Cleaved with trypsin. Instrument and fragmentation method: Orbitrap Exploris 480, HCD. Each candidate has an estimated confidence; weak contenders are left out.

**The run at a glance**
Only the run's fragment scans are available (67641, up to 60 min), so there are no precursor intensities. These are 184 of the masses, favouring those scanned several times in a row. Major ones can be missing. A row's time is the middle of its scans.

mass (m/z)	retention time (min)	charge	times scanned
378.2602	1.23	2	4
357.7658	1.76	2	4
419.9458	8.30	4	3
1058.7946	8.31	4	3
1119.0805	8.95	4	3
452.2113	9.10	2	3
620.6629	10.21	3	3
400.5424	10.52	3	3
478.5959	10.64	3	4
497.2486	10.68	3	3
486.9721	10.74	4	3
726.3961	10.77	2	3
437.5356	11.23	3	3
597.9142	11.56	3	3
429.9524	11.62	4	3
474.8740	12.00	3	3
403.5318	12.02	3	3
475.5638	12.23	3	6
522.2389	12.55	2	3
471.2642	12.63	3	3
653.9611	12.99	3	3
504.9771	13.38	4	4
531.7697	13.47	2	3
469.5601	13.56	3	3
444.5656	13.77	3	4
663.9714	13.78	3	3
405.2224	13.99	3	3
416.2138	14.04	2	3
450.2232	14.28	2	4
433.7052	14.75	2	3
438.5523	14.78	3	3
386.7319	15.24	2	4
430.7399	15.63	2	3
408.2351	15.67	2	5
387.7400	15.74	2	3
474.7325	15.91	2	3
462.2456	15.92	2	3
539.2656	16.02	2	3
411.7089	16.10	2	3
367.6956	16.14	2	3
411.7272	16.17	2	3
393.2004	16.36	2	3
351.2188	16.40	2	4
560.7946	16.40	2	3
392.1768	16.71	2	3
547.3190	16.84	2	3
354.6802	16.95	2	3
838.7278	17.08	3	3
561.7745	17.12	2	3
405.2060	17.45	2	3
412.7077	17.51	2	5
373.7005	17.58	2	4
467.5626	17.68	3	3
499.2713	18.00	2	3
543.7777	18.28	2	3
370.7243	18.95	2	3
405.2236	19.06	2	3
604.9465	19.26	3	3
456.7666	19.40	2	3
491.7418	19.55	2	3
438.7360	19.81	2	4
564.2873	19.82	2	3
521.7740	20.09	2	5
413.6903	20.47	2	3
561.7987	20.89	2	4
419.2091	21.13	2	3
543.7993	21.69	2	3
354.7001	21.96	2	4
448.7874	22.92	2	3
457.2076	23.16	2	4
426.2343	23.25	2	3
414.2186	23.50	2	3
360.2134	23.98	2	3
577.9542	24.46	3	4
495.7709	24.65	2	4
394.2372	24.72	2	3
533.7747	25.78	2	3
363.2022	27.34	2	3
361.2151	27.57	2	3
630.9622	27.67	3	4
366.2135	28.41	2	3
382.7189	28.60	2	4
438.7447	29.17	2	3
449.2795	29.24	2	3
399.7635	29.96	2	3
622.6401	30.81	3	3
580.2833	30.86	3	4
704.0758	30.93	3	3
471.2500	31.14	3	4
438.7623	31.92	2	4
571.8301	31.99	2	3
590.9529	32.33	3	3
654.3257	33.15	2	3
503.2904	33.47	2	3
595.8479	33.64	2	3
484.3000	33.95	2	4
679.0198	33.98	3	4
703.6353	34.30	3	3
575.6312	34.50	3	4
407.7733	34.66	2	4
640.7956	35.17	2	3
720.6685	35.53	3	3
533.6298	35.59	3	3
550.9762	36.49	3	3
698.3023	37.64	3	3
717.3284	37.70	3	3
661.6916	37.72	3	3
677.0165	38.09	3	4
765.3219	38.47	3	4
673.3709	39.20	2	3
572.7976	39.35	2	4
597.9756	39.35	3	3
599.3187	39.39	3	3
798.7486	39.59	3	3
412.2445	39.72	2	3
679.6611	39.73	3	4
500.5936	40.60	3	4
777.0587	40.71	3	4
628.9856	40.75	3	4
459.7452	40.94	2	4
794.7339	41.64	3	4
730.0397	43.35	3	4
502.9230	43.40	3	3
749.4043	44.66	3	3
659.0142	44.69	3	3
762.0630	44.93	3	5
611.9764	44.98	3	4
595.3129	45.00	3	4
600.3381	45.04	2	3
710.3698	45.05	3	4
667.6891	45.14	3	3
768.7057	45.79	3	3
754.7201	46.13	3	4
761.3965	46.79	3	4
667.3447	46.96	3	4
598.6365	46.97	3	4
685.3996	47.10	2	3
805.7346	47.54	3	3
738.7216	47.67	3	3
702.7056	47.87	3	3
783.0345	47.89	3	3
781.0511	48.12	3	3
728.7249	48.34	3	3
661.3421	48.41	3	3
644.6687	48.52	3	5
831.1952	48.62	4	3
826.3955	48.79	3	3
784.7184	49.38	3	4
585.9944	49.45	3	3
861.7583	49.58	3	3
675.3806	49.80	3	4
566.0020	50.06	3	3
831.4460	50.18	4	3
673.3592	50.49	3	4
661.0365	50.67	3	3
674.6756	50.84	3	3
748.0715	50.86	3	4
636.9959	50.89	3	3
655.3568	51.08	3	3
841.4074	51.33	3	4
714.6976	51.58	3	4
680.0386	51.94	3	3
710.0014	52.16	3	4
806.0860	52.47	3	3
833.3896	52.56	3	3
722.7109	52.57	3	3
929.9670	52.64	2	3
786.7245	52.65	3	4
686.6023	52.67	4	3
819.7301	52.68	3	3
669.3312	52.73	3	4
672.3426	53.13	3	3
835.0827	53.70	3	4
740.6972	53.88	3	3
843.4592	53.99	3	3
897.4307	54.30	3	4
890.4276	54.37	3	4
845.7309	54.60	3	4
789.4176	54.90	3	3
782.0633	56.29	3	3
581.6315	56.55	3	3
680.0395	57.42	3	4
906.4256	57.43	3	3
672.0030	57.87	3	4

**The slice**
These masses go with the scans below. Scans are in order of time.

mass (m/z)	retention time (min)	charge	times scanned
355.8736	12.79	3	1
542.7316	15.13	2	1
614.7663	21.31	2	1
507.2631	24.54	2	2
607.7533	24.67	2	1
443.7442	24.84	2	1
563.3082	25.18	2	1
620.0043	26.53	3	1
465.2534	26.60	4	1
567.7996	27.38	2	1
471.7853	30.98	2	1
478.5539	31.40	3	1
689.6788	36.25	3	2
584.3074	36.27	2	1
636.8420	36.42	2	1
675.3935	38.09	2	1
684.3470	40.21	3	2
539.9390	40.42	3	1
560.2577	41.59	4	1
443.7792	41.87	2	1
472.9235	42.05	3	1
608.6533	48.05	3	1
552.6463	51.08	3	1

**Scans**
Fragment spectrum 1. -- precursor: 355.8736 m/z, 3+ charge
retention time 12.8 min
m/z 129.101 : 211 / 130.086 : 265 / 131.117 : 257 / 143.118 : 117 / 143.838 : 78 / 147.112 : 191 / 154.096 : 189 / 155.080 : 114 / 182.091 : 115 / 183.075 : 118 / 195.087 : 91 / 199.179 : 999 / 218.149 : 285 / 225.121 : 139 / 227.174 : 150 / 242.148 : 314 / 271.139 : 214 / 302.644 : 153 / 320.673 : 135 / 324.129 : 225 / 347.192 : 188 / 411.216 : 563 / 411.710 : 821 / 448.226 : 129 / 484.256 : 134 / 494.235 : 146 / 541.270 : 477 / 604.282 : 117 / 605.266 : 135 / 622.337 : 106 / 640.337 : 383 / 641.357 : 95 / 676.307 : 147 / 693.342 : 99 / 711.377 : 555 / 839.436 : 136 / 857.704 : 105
Top hit: IIQAVGHEAK, secure
Ions assigned: y1 (147.112); y2 (218.149); y3 (347.192); y4 (484.256); y5 (541.270); y5++ (271.139); y6 (640.337); y6++ (320.673); y7 (711.377); y8 (839.436); b2 (227.174); y1-H2O (129.101); y1-NH3 (130.086); y6-H2O (622.337); y8-H2O++ (411.216); y8-NH3++ (411.710); a2 (199.179); GH internal (195.087); IQ internal (242.148); GHE internal (324.129)

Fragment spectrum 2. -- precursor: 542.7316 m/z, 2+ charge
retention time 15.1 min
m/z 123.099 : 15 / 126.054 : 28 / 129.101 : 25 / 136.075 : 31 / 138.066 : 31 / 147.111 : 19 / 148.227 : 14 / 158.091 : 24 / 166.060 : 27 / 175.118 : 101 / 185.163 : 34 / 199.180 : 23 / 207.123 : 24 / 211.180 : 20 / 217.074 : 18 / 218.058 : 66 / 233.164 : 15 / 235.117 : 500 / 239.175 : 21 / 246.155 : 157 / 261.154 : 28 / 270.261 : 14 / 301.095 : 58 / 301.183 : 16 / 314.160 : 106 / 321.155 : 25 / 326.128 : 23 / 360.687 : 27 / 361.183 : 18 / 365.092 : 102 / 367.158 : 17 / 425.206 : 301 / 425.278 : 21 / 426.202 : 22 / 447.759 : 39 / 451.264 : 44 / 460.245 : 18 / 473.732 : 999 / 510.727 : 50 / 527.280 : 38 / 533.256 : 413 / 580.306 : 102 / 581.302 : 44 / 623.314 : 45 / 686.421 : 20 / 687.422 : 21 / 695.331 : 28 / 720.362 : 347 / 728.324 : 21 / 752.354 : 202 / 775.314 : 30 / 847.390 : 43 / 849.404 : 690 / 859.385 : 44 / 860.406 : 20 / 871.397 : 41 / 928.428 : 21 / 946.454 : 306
Top hit: C(cam)GM(ox)PYVDAR, secure
Ions assigned: y1 (175.118); y2 (246.155); y3 (361.183); y4 (460.245); y5 (623.314); y6 (720.362); y6++ (360.687); b2 (218.058); b3 (365.092); y1-NH3 (158.091); b3-CH4SO (301.095); precursor-CH4SO++ (510.727); immonium Y (136.075)
Apparently also in the isolation window: HPPGDEIYR [z=2] - b2 (235.117); y3 (451.264); y4 (580.306); y5 (695.331); y6 (752.354); y7 (849.404); y8 (946.454)

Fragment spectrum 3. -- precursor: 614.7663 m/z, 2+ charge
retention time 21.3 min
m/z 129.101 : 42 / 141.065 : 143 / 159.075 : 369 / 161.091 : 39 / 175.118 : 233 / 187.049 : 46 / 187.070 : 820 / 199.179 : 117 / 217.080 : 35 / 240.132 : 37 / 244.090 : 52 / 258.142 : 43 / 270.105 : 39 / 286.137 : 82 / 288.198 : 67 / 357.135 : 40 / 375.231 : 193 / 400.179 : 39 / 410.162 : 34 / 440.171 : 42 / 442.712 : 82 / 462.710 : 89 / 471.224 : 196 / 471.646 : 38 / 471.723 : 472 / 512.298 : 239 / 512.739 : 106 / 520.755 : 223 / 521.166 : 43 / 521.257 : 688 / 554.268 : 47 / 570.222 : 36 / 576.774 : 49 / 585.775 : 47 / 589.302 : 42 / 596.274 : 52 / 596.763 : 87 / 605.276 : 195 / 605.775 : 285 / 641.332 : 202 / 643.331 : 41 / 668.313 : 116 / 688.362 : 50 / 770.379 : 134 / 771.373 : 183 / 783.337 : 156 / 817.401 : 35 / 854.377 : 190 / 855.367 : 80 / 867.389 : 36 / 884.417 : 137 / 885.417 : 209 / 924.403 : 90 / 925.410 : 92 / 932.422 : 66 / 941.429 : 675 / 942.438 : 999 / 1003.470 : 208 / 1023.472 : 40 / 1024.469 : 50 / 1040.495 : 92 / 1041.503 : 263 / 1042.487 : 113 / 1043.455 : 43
Top hit: ADTSADNTFMR, secure
Ions assigned: y1 (175.118); y4 (554.268); y5 (668.313); y6 (783.337); y7 (854.377); b2 (187.070); b3-H2O (270.105); b4-H2O (357.135); a2 (159.075)

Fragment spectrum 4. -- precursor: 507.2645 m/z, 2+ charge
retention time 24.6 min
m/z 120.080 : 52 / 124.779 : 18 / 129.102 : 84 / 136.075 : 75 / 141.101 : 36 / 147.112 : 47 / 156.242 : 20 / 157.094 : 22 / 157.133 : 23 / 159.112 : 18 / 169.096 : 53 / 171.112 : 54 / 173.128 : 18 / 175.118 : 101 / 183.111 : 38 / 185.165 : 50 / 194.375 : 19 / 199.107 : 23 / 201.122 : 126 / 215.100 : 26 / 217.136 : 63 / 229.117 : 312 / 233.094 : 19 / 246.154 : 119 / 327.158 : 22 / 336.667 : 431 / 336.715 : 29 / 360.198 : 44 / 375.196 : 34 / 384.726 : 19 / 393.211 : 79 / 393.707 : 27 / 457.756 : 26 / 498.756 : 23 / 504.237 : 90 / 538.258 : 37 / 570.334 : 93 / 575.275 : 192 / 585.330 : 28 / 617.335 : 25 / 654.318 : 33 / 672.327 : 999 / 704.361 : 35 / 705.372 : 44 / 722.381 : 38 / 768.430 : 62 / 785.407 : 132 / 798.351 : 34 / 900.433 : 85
Top hit: LDLPAEEAR, secure
Ions assigned: y1 (175.118); y2 (246.154); y3 (375.196); y4 (504.237); y5 (575.275); y6 (672.327); y6++ (336.667); y7 (785.407); y7++ (393.211); y8 (900.433); b2 (229.117); y6-H2O (654.318); a2 (201.122); PA-CO internal (141.101); PA internal (169.096)

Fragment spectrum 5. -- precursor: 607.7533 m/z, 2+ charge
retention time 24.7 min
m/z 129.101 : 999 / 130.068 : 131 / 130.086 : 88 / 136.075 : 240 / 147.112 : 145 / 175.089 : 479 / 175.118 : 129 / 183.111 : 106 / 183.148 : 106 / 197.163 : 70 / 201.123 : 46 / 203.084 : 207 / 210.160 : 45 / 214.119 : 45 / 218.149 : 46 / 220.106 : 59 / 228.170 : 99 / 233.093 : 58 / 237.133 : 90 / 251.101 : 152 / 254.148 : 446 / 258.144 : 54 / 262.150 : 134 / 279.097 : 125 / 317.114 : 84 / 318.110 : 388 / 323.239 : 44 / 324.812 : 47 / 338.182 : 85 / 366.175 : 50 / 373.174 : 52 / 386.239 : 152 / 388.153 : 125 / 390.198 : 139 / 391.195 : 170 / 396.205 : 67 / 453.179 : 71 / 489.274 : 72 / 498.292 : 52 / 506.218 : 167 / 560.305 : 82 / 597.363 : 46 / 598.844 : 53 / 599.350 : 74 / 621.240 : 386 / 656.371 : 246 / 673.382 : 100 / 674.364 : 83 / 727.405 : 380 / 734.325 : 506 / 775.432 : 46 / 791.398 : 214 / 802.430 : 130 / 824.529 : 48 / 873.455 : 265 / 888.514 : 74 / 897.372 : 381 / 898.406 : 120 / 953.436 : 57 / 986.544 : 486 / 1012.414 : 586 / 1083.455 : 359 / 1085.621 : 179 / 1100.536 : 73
Top hit: MADYLDDESR, secure
Ions assigned: y1 (175.118); y2 (262.150); y3 (391.195); y4 (506.218); y5 (621.240); y6 (734.325); y8 (1012.414); y9 (1083.455); b2 (203.084); b3 (318.110); a2 (175.089); immonium Y (136.075)
Apparently also in the isolation window: KVLAELAVNEK [z=2] - y1 (147.112); b2 (228.170); y3 (390.198); y5 (560.305); y6 (673.382); y7 (802.430); y9 (986.544); y10 (1085.621)

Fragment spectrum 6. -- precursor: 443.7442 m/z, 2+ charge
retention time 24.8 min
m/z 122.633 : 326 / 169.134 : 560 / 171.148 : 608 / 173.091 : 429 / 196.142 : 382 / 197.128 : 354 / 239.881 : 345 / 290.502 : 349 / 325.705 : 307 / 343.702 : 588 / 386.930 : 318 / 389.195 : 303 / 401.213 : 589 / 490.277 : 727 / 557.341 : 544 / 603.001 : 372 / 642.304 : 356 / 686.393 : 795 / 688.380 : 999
Top hit: unknown

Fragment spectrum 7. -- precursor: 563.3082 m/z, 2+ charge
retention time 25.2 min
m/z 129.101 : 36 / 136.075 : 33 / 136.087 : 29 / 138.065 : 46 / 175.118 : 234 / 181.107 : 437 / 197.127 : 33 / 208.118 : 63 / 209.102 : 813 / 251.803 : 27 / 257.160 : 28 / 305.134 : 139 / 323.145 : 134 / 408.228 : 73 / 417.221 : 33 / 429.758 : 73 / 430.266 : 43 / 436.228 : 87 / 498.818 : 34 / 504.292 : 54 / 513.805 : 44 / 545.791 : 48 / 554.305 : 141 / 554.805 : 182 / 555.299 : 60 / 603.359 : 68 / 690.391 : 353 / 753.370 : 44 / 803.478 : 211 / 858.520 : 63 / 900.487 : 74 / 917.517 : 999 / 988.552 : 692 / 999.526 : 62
Top hit: HANISVMVVR, probable
Ions assigned: y1 (175.118); y4 (504.292); y5 (603.359); y6 (690.391); y7 (803.478); y8 (917.517); y9 (988.552); b2 (209.102); b3 (323.145); b4 (436.228); b7 (753.370); y2-NH3 (257.160); y8-NH3 (900.487); b3-H2O (305.134); a2 (181.107); precursor-H2O++ (554.305); precursor-H2O++ M+1 (554.805)

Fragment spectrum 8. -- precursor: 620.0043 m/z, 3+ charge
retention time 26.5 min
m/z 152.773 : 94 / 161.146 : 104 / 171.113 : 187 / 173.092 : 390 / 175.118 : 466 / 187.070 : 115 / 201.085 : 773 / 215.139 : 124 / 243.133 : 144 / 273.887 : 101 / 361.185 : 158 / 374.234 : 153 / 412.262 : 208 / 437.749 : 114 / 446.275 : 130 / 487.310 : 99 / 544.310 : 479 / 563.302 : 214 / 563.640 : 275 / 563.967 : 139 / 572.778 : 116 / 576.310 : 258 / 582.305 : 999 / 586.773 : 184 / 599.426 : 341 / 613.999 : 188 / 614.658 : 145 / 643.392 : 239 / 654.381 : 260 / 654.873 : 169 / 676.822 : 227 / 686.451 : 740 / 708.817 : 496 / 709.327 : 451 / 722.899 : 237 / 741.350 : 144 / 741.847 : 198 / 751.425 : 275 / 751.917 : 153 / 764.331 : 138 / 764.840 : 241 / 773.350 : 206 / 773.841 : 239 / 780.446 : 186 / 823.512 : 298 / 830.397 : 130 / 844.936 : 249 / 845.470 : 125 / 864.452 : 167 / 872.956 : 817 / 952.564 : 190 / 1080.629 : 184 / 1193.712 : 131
Top hit: IGGEGHNLQEHSVVLIR, secure
Ions assigned: y1 (175.118); y5 (599.426); y6 (686.451); y7 (823.512); y7++ (412.262); y8 (952.564); y9 (1080.629); y10 (1193.712); y11++ (654.381); y12++ (722.899); y13++ (751.425); y15+++ (563.302); y16++ (872.956); y16+++ (582.305); b2 (171.113); b11++ (586.773); y16-NH3++ (864.452); precursor-H2O+++ (613.999); y15+++ M+1 (563.640)

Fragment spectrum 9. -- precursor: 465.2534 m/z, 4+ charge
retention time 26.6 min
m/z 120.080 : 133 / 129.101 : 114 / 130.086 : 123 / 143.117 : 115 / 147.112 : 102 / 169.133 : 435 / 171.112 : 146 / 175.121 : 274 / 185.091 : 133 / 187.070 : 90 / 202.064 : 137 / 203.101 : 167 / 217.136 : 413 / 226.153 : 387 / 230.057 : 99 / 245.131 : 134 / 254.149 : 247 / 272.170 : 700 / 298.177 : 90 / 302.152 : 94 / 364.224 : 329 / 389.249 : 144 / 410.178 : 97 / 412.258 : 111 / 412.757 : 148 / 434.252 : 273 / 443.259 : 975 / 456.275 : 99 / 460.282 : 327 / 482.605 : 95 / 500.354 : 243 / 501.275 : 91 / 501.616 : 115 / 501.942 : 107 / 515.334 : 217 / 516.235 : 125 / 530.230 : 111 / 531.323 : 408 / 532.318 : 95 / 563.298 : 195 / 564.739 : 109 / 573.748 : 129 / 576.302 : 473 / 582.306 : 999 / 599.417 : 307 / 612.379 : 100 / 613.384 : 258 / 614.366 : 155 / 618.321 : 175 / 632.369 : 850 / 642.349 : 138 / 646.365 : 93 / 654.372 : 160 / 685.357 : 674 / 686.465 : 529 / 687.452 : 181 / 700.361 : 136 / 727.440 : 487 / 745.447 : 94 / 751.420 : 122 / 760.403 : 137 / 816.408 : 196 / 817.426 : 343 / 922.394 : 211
Same neutral mass as scan 8, at another charge and at about the same time. Recurring here: that scan's y1, y5, y6, y7++, y11++, y13++, y15+++ and y16+++.
Top hit: IGGEGHNLQEHSVVLIR, secure
Ions assigned: y1 (175.121); y4 (500.354); y5 (599.417); y6 (686.465); y7++ (412.258); y11++ (654.372); y13++ (751.420); y13+++ (501.275); y15+++ (563.298); y16+++ (582.306); b2 (171.112); a2 (143.117)

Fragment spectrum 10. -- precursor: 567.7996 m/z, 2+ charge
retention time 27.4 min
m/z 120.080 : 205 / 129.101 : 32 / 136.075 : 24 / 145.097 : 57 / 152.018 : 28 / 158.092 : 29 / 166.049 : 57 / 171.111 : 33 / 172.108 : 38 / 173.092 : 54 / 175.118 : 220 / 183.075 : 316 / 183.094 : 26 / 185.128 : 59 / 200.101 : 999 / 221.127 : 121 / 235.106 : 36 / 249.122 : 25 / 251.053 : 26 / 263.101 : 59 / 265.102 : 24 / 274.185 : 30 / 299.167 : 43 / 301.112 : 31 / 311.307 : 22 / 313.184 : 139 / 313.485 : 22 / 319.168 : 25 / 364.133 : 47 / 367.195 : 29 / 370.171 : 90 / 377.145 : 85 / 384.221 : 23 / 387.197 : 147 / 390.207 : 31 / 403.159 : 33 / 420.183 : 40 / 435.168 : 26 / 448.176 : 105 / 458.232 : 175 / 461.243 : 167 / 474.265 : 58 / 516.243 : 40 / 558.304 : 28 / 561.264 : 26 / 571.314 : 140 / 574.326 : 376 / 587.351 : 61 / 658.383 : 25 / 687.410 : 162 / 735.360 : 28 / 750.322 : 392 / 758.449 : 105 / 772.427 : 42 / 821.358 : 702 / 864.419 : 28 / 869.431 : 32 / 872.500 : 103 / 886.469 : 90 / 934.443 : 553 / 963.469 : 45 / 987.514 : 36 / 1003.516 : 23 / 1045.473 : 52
Top hit: TFNNAIAEVR, probable
Ions assigned: y1 (175.118); y2 (274.185); y4 (474.265); y5 (587.351); y6 (658.383); y7 (772.427); y8 (886.469); b2 (249.122); y1-NH3 (158.092); a2 (221.127); immonium F (120.080)

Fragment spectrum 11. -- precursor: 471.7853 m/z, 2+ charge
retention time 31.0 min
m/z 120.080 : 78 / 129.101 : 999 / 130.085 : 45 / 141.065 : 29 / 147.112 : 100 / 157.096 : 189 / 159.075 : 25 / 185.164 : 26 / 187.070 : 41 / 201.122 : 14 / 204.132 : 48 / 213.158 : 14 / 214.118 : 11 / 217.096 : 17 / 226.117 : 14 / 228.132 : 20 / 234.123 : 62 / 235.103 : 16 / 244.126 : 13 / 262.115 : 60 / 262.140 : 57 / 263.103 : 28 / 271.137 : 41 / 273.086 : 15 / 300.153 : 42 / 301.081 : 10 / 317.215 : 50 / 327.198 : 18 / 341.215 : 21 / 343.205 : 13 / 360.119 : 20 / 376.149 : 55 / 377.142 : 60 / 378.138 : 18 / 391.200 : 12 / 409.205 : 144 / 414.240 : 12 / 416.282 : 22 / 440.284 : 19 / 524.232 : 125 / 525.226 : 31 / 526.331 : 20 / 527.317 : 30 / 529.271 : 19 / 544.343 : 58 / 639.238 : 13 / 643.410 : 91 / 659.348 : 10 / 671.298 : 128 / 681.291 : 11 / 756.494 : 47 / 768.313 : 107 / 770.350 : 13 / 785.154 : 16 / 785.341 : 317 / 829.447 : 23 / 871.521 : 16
Top hit: ADLVQVIGK, secure
Ions assigned: y1 (147.112); y2 (204.132); y3 (317.215); y4 (416.282); y5 (544.343); y6 (643.410); y7 (756.494); y8 (871.521); b2 (187.070); b3 (300.153); y1-H2O (129.101); y1-NH3 (130.085); y5-NH3 (527.317); a2 (159.075)

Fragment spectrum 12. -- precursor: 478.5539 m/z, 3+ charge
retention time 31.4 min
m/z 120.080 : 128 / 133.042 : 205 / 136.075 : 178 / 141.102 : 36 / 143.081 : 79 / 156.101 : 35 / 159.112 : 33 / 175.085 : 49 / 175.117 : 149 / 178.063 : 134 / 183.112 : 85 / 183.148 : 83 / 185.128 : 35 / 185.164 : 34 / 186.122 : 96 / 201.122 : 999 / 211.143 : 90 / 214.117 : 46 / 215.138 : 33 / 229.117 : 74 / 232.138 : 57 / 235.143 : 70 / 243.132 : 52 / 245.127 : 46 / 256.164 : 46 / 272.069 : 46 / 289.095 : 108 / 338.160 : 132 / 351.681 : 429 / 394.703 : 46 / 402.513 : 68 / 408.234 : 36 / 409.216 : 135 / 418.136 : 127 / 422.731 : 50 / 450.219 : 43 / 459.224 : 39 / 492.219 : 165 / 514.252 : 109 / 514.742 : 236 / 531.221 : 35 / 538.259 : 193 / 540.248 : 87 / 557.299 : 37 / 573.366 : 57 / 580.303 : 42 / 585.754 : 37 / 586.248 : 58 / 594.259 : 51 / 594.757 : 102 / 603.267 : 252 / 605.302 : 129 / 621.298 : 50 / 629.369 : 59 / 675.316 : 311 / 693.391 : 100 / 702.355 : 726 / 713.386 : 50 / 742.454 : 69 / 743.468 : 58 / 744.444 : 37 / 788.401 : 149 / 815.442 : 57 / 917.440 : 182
Top hit: DLC(cam)QQ(deam)IHEAYR, secure
Ions assigned: y1 (175.117); y3 (409.216); y4 (538.259); y5 (675.316); y5++ (338.160); y6 (788.401); y6++ (394.703); y7 (917.440); y7++ (459.224); y9++ (603.267); y9+++ (402.513); b2 (229.117); y7-H2O++ (450.219); y8-H2O++ (514.252); y8-NH3++ (514.742); y9-H2O++ (594.259); y9-NH3++ (594.757); a2 (201.122); Q(deam)I-CO internal (215.138); Q(deam)I internal (243.132); C(cam)Q internal (289.095); C(cam)QQ(deam) internal (418.136); LC(cam)QQ(deam) internal (531.221); immonium C(cam) (133.042); immonium Y (136.075)

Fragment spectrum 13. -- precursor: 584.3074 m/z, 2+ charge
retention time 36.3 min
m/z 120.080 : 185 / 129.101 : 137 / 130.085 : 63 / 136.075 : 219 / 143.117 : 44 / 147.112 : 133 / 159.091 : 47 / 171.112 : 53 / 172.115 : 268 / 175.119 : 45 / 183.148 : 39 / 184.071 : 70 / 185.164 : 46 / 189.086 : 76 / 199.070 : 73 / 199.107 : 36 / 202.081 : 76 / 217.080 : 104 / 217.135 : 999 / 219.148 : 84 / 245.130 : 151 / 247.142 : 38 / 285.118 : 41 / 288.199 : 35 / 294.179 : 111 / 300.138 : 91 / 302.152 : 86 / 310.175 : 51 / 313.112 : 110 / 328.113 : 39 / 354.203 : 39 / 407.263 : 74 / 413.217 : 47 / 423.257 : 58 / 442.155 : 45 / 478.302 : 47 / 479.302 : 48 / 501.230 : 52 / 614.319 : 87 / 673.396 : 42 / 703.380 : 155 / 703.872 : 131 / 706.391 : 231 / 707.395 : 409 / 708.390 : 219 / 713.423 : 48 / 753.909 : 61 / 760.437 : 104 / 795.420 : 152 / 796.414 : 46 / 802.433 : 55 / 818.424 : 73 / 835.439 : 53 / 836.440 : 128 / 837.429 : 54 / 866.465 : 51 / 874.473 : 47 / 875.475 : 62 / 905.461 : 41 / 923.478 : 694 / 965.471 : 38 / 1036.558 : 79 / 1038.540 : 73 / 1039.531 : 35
Top hit: MIGASGLDLYK, secure
Ions assigned: y1 (147.112); y2 (310.175); y3 (423.257); y6 (708.390); y7 (795.420); y8 (866.465); y9 (923.478); y10 (1036.558); b2 (245.130); b3 (302.152); y1-H2O (129.101); y1-NH3 (130.085); y9-H2O (905.461); a2 (217.135); IG-CO internal (143.117); IG internal (171.112); immonium Y (136.075)

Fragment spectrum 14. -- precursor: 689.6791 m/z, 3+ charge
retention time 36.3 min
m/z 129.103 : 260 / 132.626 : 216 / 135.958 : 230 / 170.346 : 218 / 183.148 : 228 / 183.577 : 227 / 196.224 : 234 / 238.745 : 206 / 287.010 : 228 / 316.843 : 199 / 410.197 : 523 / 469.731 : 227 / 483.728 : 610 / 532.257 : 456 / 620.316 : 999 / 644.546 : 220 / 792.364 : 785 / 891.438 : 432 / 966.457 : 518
Top hit: VHM(ox)AHINFPLVGDPAYGGR, probable
Ions assigned: y6 (620.316); y8 (792.364); y9 (891.438); b7++ (410.197); b8 (966.457); b8++ (483.728); b9++ (532.257)

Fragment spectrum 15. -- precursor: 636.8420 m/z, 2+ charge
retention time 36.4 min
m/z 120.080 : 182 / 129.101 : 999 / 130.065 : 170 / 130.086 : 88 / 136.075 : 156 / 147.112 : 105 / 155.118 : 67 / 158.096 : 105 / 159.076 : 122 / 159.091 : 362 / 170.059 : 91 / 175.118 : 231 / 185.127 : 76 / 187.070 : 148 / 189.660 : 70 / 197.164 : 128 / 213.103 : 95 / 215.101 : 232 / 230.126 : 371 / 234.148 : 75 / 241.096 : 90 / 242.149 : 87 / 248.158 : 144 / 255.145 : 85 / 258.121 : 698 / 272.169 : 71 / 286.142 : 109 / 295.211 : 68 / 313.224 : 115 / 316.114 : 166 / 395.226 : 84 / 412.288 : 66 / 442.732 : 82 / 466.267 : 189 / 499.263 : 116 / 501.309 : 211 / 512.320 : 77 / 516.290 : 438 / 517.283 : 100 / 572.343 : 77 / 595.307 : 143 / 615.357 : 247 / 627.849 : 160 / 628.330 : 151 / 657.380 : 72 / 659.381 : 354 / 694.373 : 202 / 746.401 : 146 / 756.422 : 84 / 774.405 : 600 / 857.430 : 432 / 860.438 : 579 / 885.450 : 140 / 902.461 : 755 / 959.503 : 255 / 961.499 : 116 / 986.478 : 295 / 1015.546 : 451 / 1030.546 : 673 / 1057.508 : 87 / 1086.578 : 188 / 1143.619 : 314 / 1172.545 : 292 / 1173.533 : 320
Top hit: WAIQDSAGGVLR, probable
Ions assigned: y1 (175.118); y5 (501.309); y6 (572.343); y7 (659.381); y8 (774.405); y9 (902.461); y10 (1015.546); y11 (1086.578); b2 (258.121); b4 (499.263); y9-H2O++ (442.732); a2 (230.126); immonium W (159.091)

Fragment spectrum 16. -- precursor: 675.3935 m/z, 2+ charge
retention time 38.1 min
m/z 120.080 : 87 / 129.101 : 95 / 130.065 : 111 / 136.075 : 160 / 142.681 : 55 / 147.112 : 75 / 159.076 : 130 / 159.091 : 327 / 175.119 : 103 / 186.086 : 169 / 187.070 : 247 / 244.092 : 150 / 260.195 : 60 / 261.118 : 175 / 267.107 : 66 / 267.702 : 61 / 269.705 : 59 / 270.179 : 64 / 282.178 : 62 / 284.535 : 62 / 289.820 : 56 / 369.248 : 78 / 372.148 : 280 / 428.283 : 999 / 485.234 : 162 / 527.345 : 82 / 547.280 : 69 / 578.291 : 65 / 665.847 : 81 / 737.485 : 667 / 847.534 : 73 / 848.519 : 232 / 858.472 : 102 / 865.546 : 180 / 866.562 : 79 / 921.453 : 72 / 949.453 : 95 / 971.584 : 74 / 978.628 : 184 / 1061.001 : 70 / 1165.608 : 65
Top hit: DAGQIQPLVPALK, secure
Ions assigned: y1 (147.112); y2 (260.195); y4 (428.283); y5 (527.345); y7 (737.485); y7++ (369.248); y8 (865.546); y9 (978.628); b2 (187.070); b3 (244.092); b4 (372.148); b5 (485.234); y1-H2O (129.101); y8-NH3 (848.519); a2 (159.076); GQ internal (186.086); PAL internal (282.178)

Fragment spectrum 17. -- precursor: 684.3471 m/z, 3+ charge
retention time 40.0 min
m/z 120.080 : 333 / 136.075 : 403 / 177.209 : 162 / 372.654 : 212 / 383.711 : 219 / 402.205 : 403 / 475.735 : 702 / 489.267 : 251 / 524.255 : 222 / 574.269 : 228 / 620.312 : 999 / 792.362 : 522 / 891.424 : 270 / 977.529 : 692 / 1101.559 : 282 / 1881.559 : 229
Compared with scan 14, the neutral mass is about 16.00 Da lighter. The peaks in common include scan 14's y6, y8 and y9. Shifted by that mass, divided by the ion's charge: scan 14's b7++ to 402.205, b8++ to 475.735, b9++ to 524.255.
Top hit: VHMAHINFPLVGDPAYGGR, probable
Ions assigned: y6 (620.312); y8 (792.362); y9 (891.424); y11 (1101.559); b7++ (402.205); b8++ (475.735); b9++ (524.255); immonium F (120.080); immonium Y (136.075)

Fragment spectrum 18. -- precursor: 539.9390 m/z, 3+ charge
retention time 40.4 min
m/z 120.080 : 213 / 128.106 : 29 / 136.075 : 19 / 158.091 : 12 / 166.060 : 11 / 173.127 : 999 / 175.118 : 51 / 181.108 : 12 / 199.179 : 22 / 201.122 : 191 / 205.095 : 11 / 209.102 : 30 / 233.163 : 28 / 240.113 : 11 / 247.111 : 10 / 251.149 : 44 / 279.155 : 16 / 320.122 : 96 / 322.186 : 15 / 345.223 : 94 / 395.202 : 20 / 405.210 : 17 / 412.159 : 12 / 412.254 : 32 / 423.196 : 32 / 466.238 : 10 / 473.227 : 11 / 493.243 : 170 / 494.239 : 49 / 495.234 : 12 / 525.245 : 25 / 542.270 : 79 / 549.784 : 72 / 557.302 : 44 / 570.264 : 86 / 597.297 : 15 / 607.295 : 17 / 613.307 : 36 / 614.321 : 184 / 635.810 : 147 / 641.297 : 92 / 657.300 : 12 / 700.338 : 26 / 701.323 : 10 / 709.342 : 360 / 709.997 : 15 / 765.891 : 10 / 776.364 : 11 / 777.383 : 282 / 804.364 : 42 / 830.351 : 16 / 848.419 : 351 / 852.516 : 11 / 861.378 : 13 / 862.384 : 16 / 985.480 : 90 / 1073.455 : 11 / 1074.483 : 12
Top hit: SLFGDLHAYGPDAVR, secure
Ions assigned: y1 (175.118); y3 (345.223); y5 (557.302); y5++ (279.155); y6 (614.321); y7 (777.383); y8 (848.419); y9 (985.480); y9++ (493.243); y10++ (549.784); y11++ (607.295); y12++ (635.810); y13++ (709.342); y13+++ (473.227); y14++ (765.891); b2 (201.122); b4 (405.210); y1-NH3 (158.091); y6-NH3 (597.297); y13-H2O++ (700.338); a2 (173.127); HA-CO internal (181.108); FG internal (205.095); HA internal (209.102); LH internal (251.149); FGD internal (320.122); LHA internal (322.186); GDLH internal (423.196); immonium F (120.080); immonium Y (136.075)

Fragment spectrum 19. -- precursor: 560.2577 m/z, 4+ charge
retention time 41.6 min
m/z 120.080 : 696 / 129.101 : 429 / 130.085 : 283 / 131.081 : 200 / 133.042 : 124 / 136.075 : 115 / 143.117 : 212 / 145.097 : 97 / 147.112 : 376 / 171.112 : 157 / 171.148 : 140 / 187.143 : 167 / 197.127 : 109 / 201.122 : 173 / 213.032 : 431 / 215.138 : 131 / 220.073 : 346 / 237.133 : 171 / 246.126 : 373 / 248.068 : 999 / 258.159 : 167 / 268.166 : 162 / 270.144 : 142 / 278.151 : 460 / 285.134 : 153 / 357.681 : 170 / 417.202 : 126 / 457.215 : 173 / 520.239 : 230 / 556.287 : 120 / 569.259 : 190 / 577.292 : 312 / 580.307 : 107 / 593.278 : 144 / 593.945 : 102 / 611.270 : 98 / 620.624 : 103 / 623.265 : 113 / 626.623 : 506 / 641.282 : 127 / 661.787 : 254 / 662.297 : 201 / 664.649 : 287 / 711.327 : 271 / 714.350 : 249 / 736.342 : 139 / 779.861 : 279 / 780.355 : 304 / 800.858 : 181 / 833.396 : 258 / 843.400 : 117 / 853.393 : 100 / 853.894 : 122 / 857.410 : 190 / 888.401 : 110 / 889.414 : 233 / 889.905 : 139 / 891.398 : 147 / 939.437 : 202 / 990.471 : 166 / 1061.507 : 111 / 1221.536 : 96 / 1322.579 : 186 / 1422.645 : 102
Top hit: SC(cam)ITAFHVTC(cam)AFEHGLEMK, secure
Ions assigned: y1 (147.112); y2 (278.151); y5 (577.292); y6 (714.350); y6++ (357.681); y7 (843.400); y8 (990.471); y9 (1061.507); y10 (1221.536); y10++ (611.270); y11 (1322.579); y11++ (661.787); y12++ (711.327); y13++ (779.861); y13+++ (520.239); y14++ (853.393); y14+++ (569.259); y16++ (939.437); y16+++ (626.623); b2 (248.068); y1-H2O (129.101); y1-NH3 (130.085); b6-H2O (662.297); a2 (220.073); GL-CO internal (143.117); GL internal (171.112); IT-CO internal (187.143); IT-H2O internal (197.127); VT internal (201.122); IT internal (215.138); HV internal (237.133); FH internal (285.134); TAFH internal (457.215); immonium F (120.080); immonium C(cam) (133.042); y14++ M+1 (853.894)

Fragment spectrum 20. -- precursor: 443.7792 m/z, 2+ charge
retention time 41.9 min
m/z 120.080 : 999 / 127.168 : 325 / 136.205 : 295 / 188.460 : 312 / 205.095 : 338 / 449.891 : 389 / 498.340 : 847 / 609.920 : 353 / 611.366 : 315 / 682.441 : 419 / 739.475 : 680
Top hit: FGLAPLIR, probable
Ions assigned: y4 (498.340); y7 (739.475); b2 (205.095); immonium F (120.080)

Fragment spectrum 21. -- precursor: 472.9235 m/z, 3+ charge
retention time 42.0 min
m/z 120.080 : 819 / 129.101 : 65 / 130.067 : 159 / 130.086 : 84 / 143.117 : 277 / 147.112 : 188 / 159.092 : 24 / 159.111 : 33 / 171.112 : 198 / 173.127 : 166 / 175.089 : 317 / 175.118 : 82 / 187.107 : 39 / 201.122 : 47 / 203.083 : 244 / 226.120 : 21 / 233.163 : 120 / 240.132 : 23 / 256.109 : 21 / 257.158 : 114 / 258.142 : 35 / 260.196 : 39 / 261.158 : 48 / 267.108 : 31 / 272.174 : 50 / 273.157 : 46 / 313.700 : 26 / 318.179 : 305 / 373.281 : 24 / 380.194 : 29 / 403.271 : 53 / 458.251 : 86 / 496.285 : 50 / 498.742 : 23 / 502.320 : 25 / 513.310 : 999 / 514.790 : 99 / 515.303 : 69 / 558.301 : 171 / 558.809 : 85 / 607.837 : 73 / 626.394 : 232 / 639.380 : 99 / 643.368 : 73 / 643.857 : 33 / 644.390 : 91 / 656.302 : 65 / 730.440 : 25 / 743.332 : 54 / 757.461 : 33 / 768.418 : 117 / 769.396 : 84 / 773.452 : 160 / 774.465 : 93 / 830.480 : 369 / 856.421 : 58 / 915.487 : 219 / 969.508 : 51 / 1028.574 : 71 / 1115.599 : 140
Top hit: MAVSLFEHELIK, secure
Ions assigned: y1 (147.112); y2 (260.196); y3 (373.281); y4 (502.320); y5 (639.380); y6 (768.418); y7 (915.487); y7++ (458.251); y8 (1028.574); y8++ (514.790); y9 (1115.599); y9++ (558.301); y10++ (607.837); y11++ (643.368); b2 (203.083); y1-H2O (129.101); y1-NH3 (130.086); a2 (175.089); AVS-H2O internal (240.132); AVS internal (258.142); immonium F (120.080)

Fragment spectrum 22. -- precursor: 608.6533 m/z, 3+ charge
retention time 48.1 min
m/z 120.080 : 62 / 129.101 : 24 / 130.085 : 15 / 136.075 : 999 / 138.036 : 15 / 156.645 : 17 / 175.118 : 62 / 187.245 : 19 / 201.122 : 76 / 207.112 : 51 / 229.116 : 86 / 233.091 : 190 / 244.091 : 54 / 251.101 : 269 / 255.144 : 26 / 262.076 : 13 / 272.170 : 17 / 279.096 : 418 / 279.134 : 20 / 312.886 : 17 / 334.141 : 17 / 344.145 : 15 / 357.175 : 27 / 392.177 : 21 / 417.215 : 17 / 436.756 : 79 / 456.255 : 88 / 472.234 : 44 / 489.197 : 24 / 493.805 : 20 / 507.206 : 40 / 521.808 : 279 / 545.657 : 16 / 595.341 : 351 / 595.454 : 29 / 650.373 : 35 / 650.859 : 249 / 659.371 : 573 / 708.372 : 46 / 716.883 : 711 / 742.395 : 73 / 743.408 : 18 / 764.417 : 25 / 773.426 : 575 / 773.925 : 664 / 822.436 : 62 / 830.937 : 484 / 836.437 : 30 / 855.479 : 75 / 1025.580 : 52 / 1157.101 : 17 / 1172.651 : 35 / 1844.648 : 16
Top hit: YDLDQFGIIFRPSPR, secure
Ions assigned: y1 (175.118); y2 (272.170); y4 (456.255); y7++ (436.756); y9++ (521.808); y10++ (595.341); y11++ (659.371); y12++ (716.883); y13++ (773.426); y14++ (830.937); b2 (279.096); b3 (392.177); b4 (507.206); y2-NH3 (255.144); y6-NH3 (742.395); y7-NH3 (855.479); y9-NH3 (1025.580); y10-NH3 (1172.651); y11-NH3++ (650.859); y12-NH3++ (708.372); y13-H2O++ (764.417); b4-H2O (489.197); a2 (251.101); DL-CO internal (201.122); DL internal (229.116); DQ internal (244.091); DLD internal (344.145); LDQ internal (357.175); immonium F (120.080); immonium Y (136.075); y13++ M+1 (773.925)

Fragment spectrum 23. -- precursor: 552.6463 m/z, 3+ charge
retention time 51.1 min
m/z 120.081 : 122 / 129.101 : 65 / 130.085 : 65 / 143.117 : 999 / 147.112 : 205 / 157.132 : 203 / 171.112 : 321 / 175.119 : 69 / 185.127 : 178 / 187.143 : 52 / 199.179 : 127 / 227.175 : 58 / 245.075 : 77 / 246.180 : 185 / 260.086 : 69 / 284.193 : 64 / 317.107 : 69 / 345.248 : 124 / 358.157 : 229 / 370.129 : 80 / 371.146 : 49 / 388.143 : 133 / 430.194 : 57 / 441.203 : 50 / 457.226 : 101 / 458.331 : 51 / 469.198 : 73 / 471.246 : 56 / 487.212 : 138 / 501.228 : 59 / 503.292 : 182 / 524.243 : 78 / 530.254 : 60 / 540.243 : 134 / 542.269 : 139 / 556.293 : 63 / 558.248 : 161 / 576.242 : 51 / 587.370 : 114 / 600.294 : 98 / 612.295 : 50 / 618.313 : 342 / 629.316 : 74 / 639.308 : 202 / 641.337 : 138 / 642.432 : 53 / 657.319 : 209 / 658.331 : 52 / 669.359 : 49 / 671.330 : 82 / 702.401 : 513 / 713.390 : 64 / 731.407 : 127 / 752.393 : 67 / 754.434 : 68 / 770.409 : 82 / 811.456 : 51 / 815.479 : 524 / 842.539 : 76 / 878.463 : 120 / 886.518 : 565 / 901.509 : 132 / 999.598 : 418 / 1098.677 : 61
Top hit: GLGGSDAVLALDE(me)VVVK, favoured; GLGGSDAVLALD(me)EVVVK, outside chance
The peaks do not settle the modification site.
Ions assigned under the best match: y1 (147.112); y2 (246.180); y3 (345.248); y5 (587.370); y6 (702.401); y7 (815.479); y8 (886.518); y9 (999.598); y10 (1098.677); b2 (171.112); b6 (487.212); b7 (558.248); b8 (657.319); b9 (770.409); y1-H2O (129.101); y1-NH3 (130.085); b6-H2O (469.198); b7-H2O (540.243); b8-H2O (639.308); b9-H2O (752.393); a2 (143.117); a7 (530.254); LA-CO internal (157.132); LA internal (185.127); GSD internal (260.086); AVL internal (284.193); GGSD internal (317.107); DE(me)V internal (358.157); DE(me)VV internal (457.226)

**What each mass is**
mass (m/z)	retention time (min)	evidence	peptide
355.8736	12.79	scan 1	IIQAVGHEAK
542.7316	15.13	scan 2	C(cam)GM(ox)PYVDAR
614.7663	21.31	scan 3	ADTSADNTFMR
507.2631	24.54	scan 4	LDLPAEEAR
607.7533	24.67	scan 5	MADYLDDESR
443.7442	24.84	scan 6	unknown
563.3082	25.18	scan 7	HANISVMVVR
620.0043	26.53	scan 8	IGGEGHNLQEHSVVLIR
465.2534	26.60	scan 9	IGGEGHNLQEHSVVLIR
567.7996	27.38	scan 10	TFNNAIAEVR
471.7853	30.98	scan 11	ADLVQVIGK
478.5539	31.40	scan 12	DLC(cam)QQ(deam)IHEAYR
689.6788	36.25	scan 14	VHM(ox)AHINFPLVGDPAYGGR
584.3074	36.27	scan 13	MIGASGLDLYK
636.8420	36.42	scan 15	WAIQDSAGGVLR
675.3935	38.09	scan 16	DAGQIQPLVPALK
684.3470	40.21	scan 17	VHMAHINFPLVGDPAYGGR
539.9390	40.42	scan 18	SLFGDLHAYGPDAVR
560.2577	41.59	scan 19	SC(cam)ITAFHVTC(cam)AFEHGLEMK
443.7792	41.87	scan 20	FGLAPLIR
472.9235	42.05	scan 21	MAVSLFEHELIK
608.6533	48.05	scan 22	YDLDQFGIIFRPSPR
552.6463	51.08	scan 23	GLGGSDAVLALDE(me)VVVK (uncertain)